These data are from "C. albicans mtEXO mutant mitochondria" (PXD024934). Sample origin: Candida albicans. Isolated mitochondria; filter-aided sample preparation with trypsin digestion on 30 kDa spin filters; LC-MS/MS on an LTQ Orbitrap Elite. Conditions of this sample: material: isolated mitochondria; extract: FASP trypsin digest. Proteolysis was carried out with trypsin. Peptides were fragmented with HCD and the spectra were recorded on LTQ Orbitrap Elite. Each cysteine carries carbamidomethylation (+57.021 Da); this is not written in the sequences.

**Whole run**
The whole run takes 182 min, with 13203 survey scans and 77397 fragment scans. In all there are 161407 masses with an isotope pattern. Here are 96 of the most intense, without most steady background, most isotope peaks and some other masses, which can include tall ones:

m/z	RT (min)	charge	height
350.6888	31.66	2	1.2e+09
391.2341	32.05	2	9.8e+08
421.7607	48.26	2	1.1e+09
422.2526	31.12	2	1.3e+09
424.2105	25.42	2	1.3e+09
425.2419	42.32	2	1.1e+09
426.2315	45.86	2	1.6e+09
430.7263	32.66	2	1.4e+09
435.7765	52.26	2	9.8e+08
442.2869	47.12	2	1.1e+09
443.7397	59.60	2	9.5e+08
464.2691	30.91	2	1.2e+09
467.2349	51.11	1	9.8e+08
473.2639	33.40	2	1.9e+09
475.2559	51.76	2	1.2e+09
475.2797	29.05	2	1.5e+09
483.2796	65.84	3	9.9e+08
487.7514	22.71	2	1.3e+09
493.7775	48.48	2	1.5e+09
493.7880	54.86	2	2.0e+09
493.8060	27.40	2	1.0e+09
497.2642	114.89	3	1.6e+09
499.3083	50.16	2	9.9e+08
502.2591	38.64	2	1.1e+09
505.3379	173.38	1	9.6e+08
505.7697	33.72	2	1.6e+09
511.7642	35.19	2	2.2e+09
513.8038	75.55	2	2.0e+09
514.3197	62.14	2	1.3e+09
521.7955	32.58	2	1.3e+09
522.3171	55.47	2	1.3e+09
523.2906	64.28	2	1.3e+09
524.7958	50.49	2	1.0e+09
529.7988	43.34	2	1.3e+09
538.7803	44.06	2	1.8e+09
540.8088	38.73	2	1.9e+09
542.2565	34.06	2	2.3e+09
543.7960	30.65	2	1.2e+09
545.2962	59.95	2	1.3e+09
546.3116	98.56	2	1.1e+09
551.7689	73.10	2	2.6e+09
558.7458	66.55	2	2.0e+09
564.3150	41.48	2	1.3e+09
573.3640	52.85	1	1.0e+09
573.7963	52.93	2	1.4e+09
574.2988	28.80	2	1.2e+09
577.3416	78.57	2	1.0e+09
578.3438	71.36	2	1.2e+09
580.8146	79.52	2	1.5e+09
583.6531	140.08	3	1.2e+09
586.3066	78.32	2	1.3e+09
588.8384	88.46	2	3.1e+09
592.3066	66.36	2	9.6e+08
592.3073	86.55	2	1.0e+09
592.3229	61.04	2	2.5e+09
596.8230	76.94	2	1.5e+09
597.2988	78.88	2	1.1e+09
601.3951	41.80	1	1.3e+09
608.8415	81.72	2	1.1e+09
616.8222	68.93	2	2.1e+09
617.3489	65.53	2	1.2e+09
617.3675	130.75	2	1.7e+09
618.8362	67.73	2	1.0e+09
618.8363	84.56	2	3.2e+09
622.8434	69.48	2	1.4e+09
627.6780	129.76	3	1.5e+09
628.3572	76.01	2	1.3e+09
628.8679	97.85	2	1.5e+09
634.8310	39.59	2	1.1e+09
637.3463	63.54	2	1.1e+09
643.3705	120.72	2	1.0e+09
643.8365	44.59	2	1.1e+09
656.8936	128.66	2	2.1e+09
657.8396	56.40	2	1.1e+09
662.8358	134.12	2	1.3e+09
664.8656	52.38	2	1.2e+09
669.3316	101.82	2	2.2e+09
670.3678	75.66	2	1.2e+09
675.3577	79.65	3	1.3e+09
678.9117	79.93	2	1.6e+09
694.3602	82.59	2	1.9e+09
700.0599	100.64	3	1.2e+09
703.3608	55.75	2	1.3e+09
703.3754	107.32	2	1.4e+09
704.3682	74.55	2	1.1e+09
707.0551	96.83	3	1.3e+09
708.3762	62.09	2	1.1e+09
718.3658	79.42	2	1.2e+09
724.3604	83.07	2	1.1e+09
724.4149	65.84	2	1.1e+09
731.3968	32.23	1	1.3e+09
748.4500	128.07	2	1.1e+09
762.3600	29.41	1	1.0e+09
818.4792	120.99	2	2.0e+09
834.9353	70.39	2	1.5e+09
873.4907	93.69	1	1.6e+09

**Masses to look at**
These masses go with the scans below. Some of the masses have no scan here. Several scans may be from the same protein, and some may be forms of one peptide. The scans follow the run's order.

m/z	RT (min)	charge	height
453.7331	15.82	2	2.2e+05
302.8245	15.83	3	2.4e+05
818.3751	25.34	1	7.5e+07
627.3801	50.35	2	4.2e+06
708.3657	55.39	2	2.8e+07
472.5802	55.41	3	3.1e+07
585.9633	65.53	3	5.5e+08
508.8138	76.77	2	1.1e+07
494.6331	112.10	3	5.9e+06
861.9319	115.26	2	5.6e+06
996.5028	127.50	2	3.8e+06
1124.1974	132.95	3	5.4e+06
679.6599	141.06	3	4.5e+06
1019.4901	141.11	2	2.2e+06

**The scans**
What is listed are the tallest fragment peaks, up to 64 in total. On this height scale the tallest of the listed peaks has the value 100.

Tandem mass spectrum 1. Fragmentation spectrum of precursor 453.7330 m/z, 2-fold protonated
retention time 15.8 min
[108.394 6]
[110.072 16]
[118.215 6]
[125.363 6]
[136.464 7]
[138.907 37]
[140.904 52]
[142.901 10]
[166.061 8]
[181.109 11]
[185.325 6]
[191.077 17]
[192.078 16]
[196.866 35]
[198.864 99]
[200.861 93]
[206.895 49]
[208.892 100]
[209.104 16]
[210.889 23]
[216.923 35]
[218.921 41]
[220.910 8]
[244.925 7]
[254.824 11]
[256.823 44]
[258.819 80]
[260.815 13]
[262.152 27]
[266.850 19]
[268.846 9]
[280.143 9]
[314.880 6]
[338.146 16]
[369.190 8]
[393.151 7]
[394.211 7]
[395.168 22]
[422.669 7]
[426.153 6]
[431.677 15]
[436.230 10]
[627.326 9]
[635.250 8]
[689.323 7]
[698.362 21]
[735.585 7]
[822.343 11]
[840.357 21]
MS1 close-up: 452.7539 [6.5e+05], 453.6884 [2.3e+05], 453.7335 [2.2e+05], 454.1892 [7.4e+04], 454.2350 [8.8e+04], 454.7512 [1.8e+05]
Fragment annotation:
- y2+ +SR, 262.152
- y5+ +HID, 627.326
- y6+ +A, 698.362
- b2+ +AH, 209.104
- b3+ +A, 280.143
- a2+, 181.109
- imm H, 110.072
Proposed sequence: AHAHIDSR
How sure: 90%

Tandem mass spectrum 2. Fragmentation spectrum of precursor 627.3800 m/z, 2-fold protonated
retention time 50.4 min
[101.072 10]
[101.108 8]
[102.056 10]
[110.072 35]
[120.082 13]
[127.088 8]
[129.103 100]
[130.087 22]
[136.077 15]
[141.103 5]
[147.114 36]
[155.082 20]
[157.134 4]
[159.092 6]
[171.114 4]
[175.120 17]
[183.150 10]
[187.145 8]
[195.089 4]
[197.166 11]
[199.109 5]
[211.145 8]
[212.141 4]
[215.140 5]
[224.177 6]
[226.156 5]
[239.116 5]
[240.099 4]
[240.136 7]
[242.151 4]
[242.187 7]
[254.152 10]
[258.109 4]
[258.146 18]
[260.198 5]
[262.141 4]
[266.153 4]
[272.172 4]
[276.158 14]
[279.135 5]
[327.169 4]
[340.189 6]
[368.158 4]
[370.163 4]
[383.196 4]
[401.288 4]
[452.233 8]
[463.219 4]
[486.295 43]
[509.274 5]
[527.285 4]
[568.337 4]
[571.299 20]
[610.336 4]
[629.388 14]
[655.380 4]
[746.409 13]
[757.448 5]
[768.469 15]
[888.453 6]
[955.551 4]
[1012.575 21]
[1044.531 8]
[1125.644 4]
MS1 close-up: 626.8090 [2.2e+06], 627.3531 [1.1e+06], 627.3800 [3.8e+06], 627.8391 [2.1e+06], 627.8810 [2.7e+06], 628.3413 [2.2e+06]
Fragment annotation:
- y1+ +K, 147.114
- y2+ +E, 276.158
- y4+ +PI, 486.295
- y7+ +ASI, 757.448
- y9+ +PT, 955.551
- y10+ +G, 1012.575
- y11+ +I, 1125.644
- b2+ +KI, 242.187
- b7+, 655.380
- b8+ +I, 768.469
- y1-H2O+, 129.103
- y1-NH3+, 130.087
- y2-H2O+, 258.146
- b2-H2O+, 224.177
- a1+, 101.108
- internal-GPTA, 327.169
- internal-PIE, 340.189
- imm E, 102.056
Proposed sequence: KIGPTASIPIEK
How sure: 99%

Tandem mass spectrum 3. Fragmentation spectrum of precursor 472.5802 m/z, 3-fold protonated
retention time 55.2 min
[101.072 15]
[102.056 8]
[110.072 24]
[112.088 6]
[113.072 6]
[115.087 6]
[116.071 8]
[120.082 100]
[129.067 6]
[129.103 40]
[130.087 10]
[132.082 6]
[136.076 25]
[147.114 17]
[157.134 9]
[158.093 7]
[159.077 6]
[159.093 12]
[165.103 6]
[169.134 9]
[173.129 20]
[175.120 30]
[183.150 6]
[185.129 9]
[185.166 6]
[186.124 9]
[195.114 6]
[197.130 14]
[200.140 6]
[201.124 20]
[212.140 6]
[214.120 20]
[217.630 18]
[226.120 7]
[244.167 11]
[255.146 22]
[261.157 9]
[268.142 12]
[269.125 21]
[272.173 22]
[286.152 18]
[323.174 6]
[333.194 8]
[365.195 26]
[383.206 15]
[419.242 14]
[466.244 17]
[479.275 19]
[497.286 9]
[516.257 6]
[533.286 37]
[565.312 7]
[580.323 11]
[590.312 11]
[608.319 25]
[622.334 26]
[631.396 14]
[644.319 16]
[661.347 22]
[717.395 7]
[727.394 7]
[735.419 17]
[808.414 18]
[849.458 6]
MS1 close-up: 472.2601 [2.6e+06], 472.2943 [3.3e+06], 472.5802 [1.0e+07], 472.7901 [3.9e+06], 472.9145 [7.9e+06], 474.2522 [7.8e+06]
Fragment annotation:
- y1+ +R, 175.120
- y2+ +P, 272.173
- y3+ +F, 419.242
- y4+ +N, 533.286
- y5+ +Q, 661.347
- y6+ +F, 808.414
- b2+ +ER, 286.152
- b3+ +P, 383.206
- b5+ +PQ, 608.319
- y1-NH3+, 158.093
- y2-NH3+, 255.146
- y4-NH3+, 516.257
- y5-NH3+, 644.319
- b2-H2O+, 268.142
- b2-NH3+, 269.125
- b3-H2O+, 365.195
- b5-H2O+, 590.312
- a1+, 102.056
- a5+, 580.323
- internal-PP, 195.114
- internal-PQ, 226.120
- internal-PPQ, 323.174
- internal-RPPQ, 479.275
- imm Q, 101.072
- imm R-NH3, 112.088
- imm F, 120.082
Proposed sequence: ERPPQFQNFPR
How sure: 99%

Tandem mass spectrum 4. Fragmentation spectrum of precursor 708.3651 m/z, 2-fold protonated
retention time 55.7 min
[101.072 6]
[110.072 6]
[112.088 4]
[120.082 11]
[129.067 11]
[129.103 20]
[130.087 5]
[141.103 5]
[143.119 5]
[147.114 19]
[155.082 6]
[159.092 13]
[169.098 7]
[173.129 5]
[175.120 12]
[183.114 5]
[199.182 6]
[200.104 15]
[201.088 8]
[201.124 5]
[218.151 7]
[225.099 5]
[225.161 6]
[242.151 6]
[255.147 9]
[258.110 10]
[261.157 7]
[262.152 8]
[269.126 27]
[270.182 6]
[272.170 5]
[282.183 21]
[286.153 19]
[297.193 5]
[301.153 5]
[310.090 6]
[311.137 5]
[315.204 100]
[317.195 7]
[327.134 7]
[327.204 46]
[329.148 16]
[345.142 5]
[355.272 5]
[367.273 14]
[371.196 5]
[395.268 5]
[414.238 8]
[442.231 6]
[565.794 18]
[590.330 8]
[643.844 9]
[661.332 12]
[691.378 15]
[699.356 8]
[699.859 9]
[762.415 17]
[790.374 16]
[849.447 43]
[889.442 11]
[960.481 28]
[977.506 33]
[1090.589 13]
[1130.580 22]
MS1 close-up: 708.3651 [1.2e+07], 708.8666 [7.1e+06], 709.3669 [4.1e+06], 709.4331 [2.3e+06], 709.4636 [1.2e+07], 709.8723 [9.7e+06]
The same neutral mass as scan 3, at another charge and at about the same time. The peaks in common include that scan's b2+, y1+ and y2+.
Fragment annotation:
- y1+ +R, 175.120
- y2+ +P, 272.170
- y9+, 1130.580
- y9++, 565.794
- y10++ +R, 643.844
- b2+ +ER, 286.153
- b7++, 442.231
- y2-NH3+, 255.147
- b2-NH3+, 269.126
- precursor-H2O++, 699.356
- precursor-NH3++, 699.859
- imm Q, 101.072
- imm R-NH3, 112.088
- imm F, 120.082
Proposed sequence: ERPPQFQNFPR
How sure: 99%

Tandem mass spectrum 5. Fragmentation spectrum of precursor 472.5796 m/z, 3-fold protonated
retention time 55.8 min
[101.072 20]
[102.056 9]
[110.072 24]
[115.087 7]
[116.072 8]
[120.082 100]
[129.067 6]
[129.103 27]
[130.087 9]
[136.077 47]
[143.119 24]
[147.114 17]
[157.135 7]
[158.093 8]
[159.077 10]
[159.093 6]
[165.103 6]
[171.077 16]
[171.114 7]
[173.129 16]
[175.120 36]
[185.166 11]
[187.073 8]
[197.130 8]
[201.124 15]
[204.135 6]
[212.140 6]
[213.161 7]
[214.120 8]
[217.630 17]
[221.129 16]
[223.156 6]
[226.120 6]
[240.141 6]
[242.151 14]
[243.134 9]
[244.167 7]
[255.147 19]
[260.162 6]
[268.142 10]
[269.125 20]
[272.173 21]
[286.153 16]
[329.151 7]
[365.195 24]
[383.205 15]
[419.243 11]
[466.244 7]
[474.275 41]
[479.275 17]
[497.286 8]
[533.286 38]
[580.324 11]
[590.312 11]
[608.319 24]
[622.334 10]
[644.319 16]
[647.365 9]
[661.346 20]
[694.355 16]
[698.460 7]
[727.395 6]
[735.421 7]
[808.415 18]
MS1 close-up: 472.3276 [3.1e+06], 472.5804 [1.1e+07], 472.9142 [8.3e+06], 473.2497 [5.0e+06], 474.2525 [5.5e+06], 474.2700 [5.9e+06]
Same neutral mass as scan 4, in a different charge state and at about the same time. The peaks in common include that scan's b2+, y1+ and y2+.
Fragment annotation:
- y1+ +R, 175.120
- y2+ +P, 272.173
- y3+ +F, 419.243
- y4+ +N, 533.286
- y5+ +Q, 661.346
- y6+ +F, 808.415
- b2+ +ER, 286.153
- b3+ +P, 383.205
- b5+ +PQ, 608.319
- y1-NH3+, 158.093
- y2-NH3+, 255.147
- y5-NH3+, 644.319
- b2-H2O+, 268.142
- b2-NH3+, 269.125
- b3-H2O+, 365.195
- b5-H2O+, 590.312
- a1+, 102.056
- a5+, 580.324
- internal-PQ, 226.120
- internal-RPPQ, 479.275
- imm Q, 101.072
- imm F, 120.082
Proposed sequence: ERPPQFQNFPR
How sure: 99%

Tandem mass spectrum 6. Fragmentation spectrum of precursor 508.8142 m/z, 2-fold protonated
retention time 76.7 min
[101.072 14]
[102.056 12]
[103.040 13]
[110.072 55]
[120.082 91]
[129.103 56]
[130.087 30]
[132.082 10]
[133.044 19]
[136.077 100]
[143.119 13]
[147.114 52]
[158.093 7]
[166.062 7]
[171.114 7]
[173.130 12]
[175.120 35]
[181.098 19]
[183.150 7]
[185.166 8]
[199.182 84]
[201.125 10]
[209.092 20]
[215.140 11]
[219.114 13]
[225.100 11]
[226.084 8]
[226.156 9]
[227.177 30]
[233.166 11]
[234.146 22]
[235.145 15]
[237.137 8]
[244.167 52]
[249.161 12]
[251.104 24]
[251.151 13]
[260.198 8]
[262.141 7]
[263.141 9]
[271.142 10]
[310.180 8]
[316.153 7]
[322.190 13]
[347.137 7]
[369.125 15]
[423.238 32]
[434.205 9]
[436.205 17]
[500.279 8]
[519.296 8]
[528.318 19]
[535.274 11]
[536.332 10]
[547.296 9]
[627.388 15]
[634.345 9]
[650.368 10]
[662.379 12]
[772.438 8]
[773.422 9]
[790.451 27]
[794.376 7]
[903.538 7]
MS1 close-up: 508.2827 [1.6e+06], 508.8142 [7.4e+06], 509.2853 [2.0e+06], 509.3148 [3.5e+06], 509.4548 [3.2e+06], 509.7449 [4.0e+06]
Fragment annotation:
- y1+ +K, 147.114
- y2+ +P, 244.167
- y5+ +GNL, 528.318
- y6+ +V, 627.388
- y7+ +Y, 790.451
- y8+ +L, 903.538
- b2+ +IL, 227.177
- y1-H2O+, 129.103
- y1-NH3+, 130.087
- y2-H2O+, 226.156
- y7-NH3+, 773.422
- a2+, 199.182
- internal-VGN, 271.142
- internal-YVGN, 434.205
- imm Y, 136.077
Proposed sequence: ILYVGNLPK
How sure: 99%

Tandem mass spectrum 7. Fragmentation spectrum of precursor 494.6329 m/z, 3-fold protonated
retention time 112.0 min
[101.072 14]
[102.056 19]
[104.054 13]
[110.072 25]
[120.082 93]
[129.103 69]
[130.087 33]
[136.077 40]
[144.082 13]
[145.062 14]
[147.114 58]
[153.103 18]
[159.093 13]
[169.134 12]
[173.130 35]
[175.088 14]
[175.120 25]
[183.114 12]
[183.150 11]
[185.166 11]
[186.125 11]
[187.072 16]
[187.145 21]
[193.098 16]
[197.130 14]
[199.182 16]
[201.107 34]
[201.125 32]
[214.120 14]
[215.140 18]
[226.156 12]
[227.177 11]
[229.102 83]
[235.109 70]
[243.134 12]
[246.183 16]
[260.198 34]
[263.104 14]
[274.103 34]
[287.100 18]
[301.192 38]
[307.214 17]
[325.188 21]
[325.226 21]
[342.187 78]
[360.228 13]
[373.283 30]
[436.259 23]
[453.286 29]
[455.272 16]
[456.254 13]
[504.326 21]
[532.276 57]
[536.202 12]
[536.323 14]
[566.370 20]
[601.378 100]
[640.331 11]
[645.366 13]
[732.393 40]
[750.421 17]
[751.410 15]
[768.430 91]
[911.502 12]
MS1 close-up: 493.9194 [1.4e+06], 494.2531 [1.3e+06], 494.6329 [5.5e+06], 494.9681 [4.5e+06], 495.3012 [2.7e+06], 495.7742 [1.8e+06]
Fragment annotation:
- y1+ +K, 147.114
- y2+ +L, 260.198
- y3+ +L, 373.283
- y3++, 187.145
- y4+ +M, 504.326
- y5+ +P, 601.378
- y5++, 301.192
- b2+ +KP, 226.156
- b3+ +V, 325.226
- b4+ +Q, 453.286
- b5+ +L, 566.370
- b7+ +SD, 768.430
- y1-H2O+, 129.103
- y1-NH3+, 130.087
- b3-H2O+, 307.214
- b4-NH3+, 436.259
- b7-H2O+, 750.421
- b7-NH3+, 751.410
- internal-PVQ, 325.188
- internal-IPM, 342.187
- internal-IPML, 455.272
- internal-PVQLSD, 640.331
- imm Q, 101.072
- imm M, 104.054
Proposed sequence: KPVQLSDIPMLLK
How sure: 99%
Likely co-fragmented peptide: DFSGEVLSIGDNVK [z=3] - y2+ 246.183, b2+ 263.104, y3+ 360.228, y5+ 532.276, b5+ 536.202, y7+ 732.393

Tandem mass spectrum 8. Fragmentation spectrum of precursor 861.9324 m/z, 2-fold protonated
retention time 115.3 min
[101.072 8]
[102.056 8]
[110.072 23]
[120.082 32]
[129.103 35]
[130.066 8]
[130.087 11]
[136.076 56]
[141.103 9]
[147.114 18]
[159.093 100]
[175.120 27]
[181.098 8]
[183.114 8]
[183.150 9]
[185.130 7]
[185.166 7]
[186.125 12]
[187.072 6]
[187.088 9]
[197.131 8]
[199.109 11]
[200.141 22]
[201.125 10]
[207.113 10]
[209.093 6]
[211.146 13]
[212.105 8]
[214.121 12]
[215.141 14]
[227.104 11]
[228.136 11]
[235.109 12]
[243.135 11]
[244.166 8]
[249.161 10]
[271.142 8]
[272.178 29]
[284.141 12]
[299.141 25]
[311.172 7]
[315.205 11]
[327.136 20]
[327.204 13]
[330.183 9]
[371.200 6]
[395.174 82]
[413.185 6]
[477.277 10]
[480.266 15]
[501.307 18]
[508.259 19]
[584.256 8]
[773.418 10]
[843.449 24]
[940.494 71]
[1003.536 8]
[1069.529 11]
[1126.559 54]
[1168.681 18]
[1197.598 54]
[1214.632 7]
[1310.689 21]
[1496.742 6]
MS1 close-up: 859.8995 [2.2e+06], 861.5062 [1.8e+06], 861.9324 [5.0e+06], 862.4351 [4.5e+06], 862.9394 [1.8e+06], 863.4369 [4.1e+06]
Fragment annotation:
- y1+ +R, 175.120
- y6+, 843.449
- y7+ +P, 940.494
- y8+ +E, 1069.529
- y9+ +G, 1126.559
- y10+ +A, 1197.598
- y11+ +L, 1310.689
- b2+ +EP, 227.104
- b3+ +W, 413.185
- b2-H2O+, 209.093
- b3-H2O+, 395.174
- b4-H2O+, 508.259
- a1+, 102.056
- a2+, 199.109
- internal-LA, 185.130
- internal-GE, 187.072
- internal-PW, 284.141
- imm Q, 101.072
- imm Y, 136.076
- imm W, 159.093
Proposed sequence: EPWLAGEPYTQYIR
How sure: 99%

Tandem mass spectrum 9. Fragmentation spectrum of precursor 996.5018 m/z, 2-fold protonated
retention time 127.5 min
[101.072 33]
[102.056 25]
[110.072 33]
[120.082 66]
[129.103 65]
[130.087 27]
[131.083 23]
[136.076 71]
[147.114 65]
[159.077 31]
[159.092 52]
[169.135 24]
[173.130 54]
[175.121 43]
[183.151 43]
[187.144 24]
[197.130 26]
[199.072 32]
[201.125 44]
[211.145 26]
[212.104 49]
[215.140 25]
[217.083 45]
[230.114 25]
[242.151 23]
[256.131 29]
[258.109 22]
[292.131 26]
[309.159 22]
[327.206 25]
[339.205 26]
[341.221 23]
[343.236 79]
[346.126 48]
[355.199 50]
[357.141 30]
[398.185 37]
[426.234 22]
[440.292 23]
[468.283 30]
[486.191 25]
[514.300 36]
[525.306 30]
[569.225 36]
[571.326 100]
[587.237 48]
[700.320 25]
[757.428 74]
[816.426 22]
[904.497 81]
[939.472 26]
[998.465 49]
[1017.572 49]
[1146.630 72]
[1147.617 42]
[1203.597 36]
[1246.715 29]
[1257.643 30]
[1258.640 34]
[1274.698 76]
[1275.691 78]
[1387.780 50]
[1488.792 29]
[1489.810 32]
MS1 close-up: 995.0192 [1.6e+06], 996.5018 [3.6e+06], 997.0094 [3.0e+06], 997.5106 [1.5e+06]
Fragment annotation:
- y1+ +K, 147.114
- y3+ +PV, 343.236
- y5+ +GN, 514.300
- y6+ +G, 571.326
- y8+ +SV, 757.428
- y9+ +F, 904.497
- y10+ +L, 1017.572
- y11+ +E, 1146.630
- y12+ +Q, 1274.698
- y13+ +I, 1387.780
- y14+ +T, 1488.792
- b2+ +SA, 159.077
- y1-H2O+, 129.103
- y1-NH3+, 130.087
- y12-NH3+, 1257.643
- b4-H2O+, 357.141
- b5-H2O+, 486.191
- b6-H2O+, 587.237
- b7-H2O+, 700.320
- a2+, 131.083
- internal-SEE, 346.126
- imm Q, 101.072
- imm E, 102.056
- imm F, 120.082
- y12-NH3+ M+1, 1258.640
- y12+ M+1, 1275.691
Proposed sequence: SASEETIQELFSVGGNPVK
How sure: 99%

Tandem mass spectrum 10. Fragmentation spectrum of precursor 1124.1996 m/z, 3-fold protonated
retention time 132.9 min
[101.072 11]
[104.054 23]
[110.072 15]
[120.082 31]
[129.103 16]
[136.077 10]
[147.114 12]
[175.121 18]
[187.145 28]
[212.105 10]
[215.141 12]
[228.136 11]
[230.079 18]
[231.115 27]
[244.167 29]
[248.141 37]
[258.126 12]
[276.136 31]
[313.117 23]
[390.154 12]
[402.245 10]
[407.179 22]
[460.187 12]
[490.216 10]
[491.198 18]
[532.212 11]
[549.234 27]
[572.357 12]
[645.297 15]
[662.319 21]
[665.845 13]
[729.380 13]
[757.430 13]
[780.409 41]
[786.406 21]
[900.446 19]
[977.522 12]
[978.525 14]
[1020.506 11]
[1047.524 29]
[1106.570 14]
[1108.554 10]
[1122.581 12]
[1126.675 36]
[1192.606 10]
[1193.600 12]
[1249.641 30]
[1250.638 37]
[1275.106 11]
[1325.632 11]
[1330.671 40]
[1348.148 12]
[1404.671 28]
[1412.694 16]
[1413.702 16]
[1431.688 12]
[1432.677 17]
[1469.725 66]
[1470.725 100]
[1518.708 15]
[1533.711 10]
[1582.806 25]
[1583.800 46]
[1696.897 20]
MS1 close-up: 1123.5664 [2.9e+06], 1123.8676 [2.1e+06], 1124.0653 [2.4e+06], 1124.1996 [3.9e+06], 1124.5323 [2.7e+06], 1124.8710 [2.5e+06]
Fragment annotation:
- y1+ +K, 147.114
- y2+ +P, 244.167
- y7+, 729.380
- y8+ +G, 786.406
- y9+ +N, 900.446
- y10+ +F, 1047.524
- y13+ +PSV, 1330.671
- y13++, 665.845
- y26++, 1431.688
- b2+ +QF, 276.136
- b3+ +M, 407.179
- b11+, 1250.638
- y1-H2O+, 129.103
- b2-H2O+, 258.126
- b3-NH3+, 390.154
- b4-H2O+, 490.216
- b4-NH3+, 491.198
- a1+, 101.072
- a2+, 248.141
- imm M, 104.054
- imm H, 110.072
- imm F, 120.082
Proposed sequence: QFMTPAPNIHLWNDMNEPSVFNGPETSAPK as its M+1 isotope
How sure: 85%

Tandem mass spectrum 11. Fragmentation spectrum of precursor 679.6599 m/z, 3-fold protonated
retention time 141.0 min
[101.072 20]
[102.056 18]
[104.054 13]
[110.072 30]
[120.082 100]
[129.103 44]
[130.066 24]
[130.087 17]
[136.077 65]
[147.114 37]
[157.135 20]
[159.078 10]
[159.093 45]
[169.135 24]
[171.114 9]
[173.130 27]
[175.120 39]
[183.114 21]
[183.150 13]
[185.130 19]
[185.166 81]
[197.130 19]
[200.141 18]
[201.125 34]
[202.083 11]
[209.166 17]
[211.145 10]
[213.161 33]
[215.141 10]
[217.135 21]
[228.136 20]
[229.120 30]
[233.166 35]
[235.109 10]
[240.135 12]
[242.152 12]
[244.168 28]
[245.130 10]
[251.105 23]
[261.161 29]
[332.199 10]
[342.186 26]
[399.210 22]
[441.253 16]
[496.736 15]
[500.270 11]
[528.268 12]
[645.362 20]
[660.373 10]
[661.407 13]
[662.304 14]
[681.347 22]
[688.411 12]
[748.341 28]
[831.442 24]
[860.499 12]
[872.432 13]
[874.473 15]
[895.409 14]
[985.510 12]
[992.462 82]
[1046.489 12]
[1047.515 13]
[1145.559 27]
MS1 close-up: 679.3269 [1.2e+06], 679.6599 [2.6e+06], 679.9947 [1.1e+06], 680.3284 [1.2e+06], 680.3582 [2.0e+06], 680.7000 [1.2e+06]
Fragment annotation:
- y1+ +R, 175.120
- y3+ +SH, 399.210
- y6+ +SFD, 748.341
- y7+ +F, 895.409
- y8+ +P, 992.462
- y8++, 496.736
- b2+ +LD, 229.120
- a2+, 201.125
- imm H, 110.072
- imm F, 120.082
- imm W, 159.093
Proposed sequence: LDINSDWSLPFSFDSHR as its M+1 isotope
How sure: 90%

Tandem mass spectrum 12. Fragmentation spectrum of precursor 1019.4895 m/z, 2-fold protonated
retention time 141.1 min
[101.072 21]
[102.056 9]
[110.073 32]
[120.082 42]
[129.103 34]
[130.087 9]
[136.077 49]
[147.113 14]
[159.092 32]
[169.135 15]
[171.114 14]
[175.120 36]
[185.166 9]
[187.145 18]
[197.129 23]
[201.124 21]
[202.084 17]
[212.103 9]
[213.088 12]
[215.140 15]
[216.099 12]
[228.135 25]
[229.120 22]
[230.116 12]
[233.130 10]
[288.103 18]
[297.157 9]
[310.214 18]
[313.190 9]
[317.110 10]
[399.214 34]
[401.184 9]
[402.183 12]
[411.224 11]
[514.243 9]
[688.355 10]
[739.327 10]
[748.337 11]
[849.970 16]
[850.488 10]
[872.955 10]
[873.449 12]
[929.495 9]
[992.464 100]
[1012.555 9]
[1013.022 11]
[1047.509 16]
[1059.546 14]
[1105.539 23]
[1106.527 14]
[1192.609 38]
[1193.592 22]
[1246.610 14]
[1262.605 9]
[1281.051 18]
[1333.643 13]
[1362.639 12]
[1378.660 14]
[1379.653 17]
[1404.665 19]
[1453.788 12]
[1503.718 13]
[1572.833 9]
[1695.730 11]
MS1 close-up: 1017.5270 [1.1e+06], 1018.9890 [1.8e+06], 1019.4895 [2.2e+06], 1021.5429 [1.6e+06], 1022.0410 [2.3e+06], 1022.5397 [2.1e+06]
Fragment annotation:
- y1+ +R, 175.120
- y3+ +SH, 399.214
- y4+ +D, 514.243
- y6+ +SF, 748.337
- y8+ +PF, 992.464
- y9+ +L, 1105.539
- y11+ +WS, 1378.660
- b2+ +LD, 229.120
- a2+, 201.124
- internal-NSD, 317.110
- imm H, 110.073
- imm F, 120.082
- imm W, 159.092
- y11+ M+1, 1379.653
Proposed sequence: LDINSDWSLPFSFDSHR as its M+2 isotope
How sure: 98%

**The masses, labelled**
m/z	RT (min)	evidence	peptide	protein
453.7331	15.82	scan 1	AHAHIDSR	ROT2
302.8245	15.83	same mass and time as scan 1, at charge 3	AHAHIDSR	ROT2
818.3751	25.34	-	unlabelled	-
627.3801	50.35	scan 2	KIGPTASIPIEK	ROT2
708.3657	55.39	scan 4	ERPPQFQNFPR	RRM domain-containing protein (A0A1D8PKD0)
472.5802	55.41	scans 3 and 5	ERPPQFQNFPR	RRM domain-containing protein (A0A1D8PKD0)
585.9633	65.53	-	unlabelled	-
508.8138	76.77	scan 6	ILYVGNLPK	RRM domain-containing protein (A0A1D8PKD0)
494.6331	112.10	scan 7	KPVQLSDIPMLLK	ROT2
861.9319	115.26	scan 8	EPWLAGEPYTQYIR	ROT2
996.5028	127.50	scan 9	SASEETIQELFSVGGNPVK	RRM domain-containing protein (A0A1D8PKD0)
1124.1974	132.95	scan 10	QFMTPAPNIHLWNDMNEPSVFNGPETSAPK as its M+1 isotope	ROT2
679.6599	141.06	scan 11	LDINSDWSLPFSFDSHR as its M+1 isotope	ROT2
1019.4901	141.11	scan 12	LDINSDWSLPFSFDSHR as its M+2 isotope	ROT2

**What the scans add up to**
- Scans 1, 2, 7, 8, 10, 11 and 12: 6 peptides of Glucosidase II subunit alpha (ROT2, Q5A4X3). These scans cover residues 479-508, 624-631, 634-647, 742-754, 820-831 and 848-864 of its 871 residues.
- Scans 3, 4, 5, 6 and 9: 3 peptides of RRM domain-containing protein (CAALFM_C305880CA, A0A1D8PKD0). These scans cover residues 80-107 and 484-494 of its 510 residues.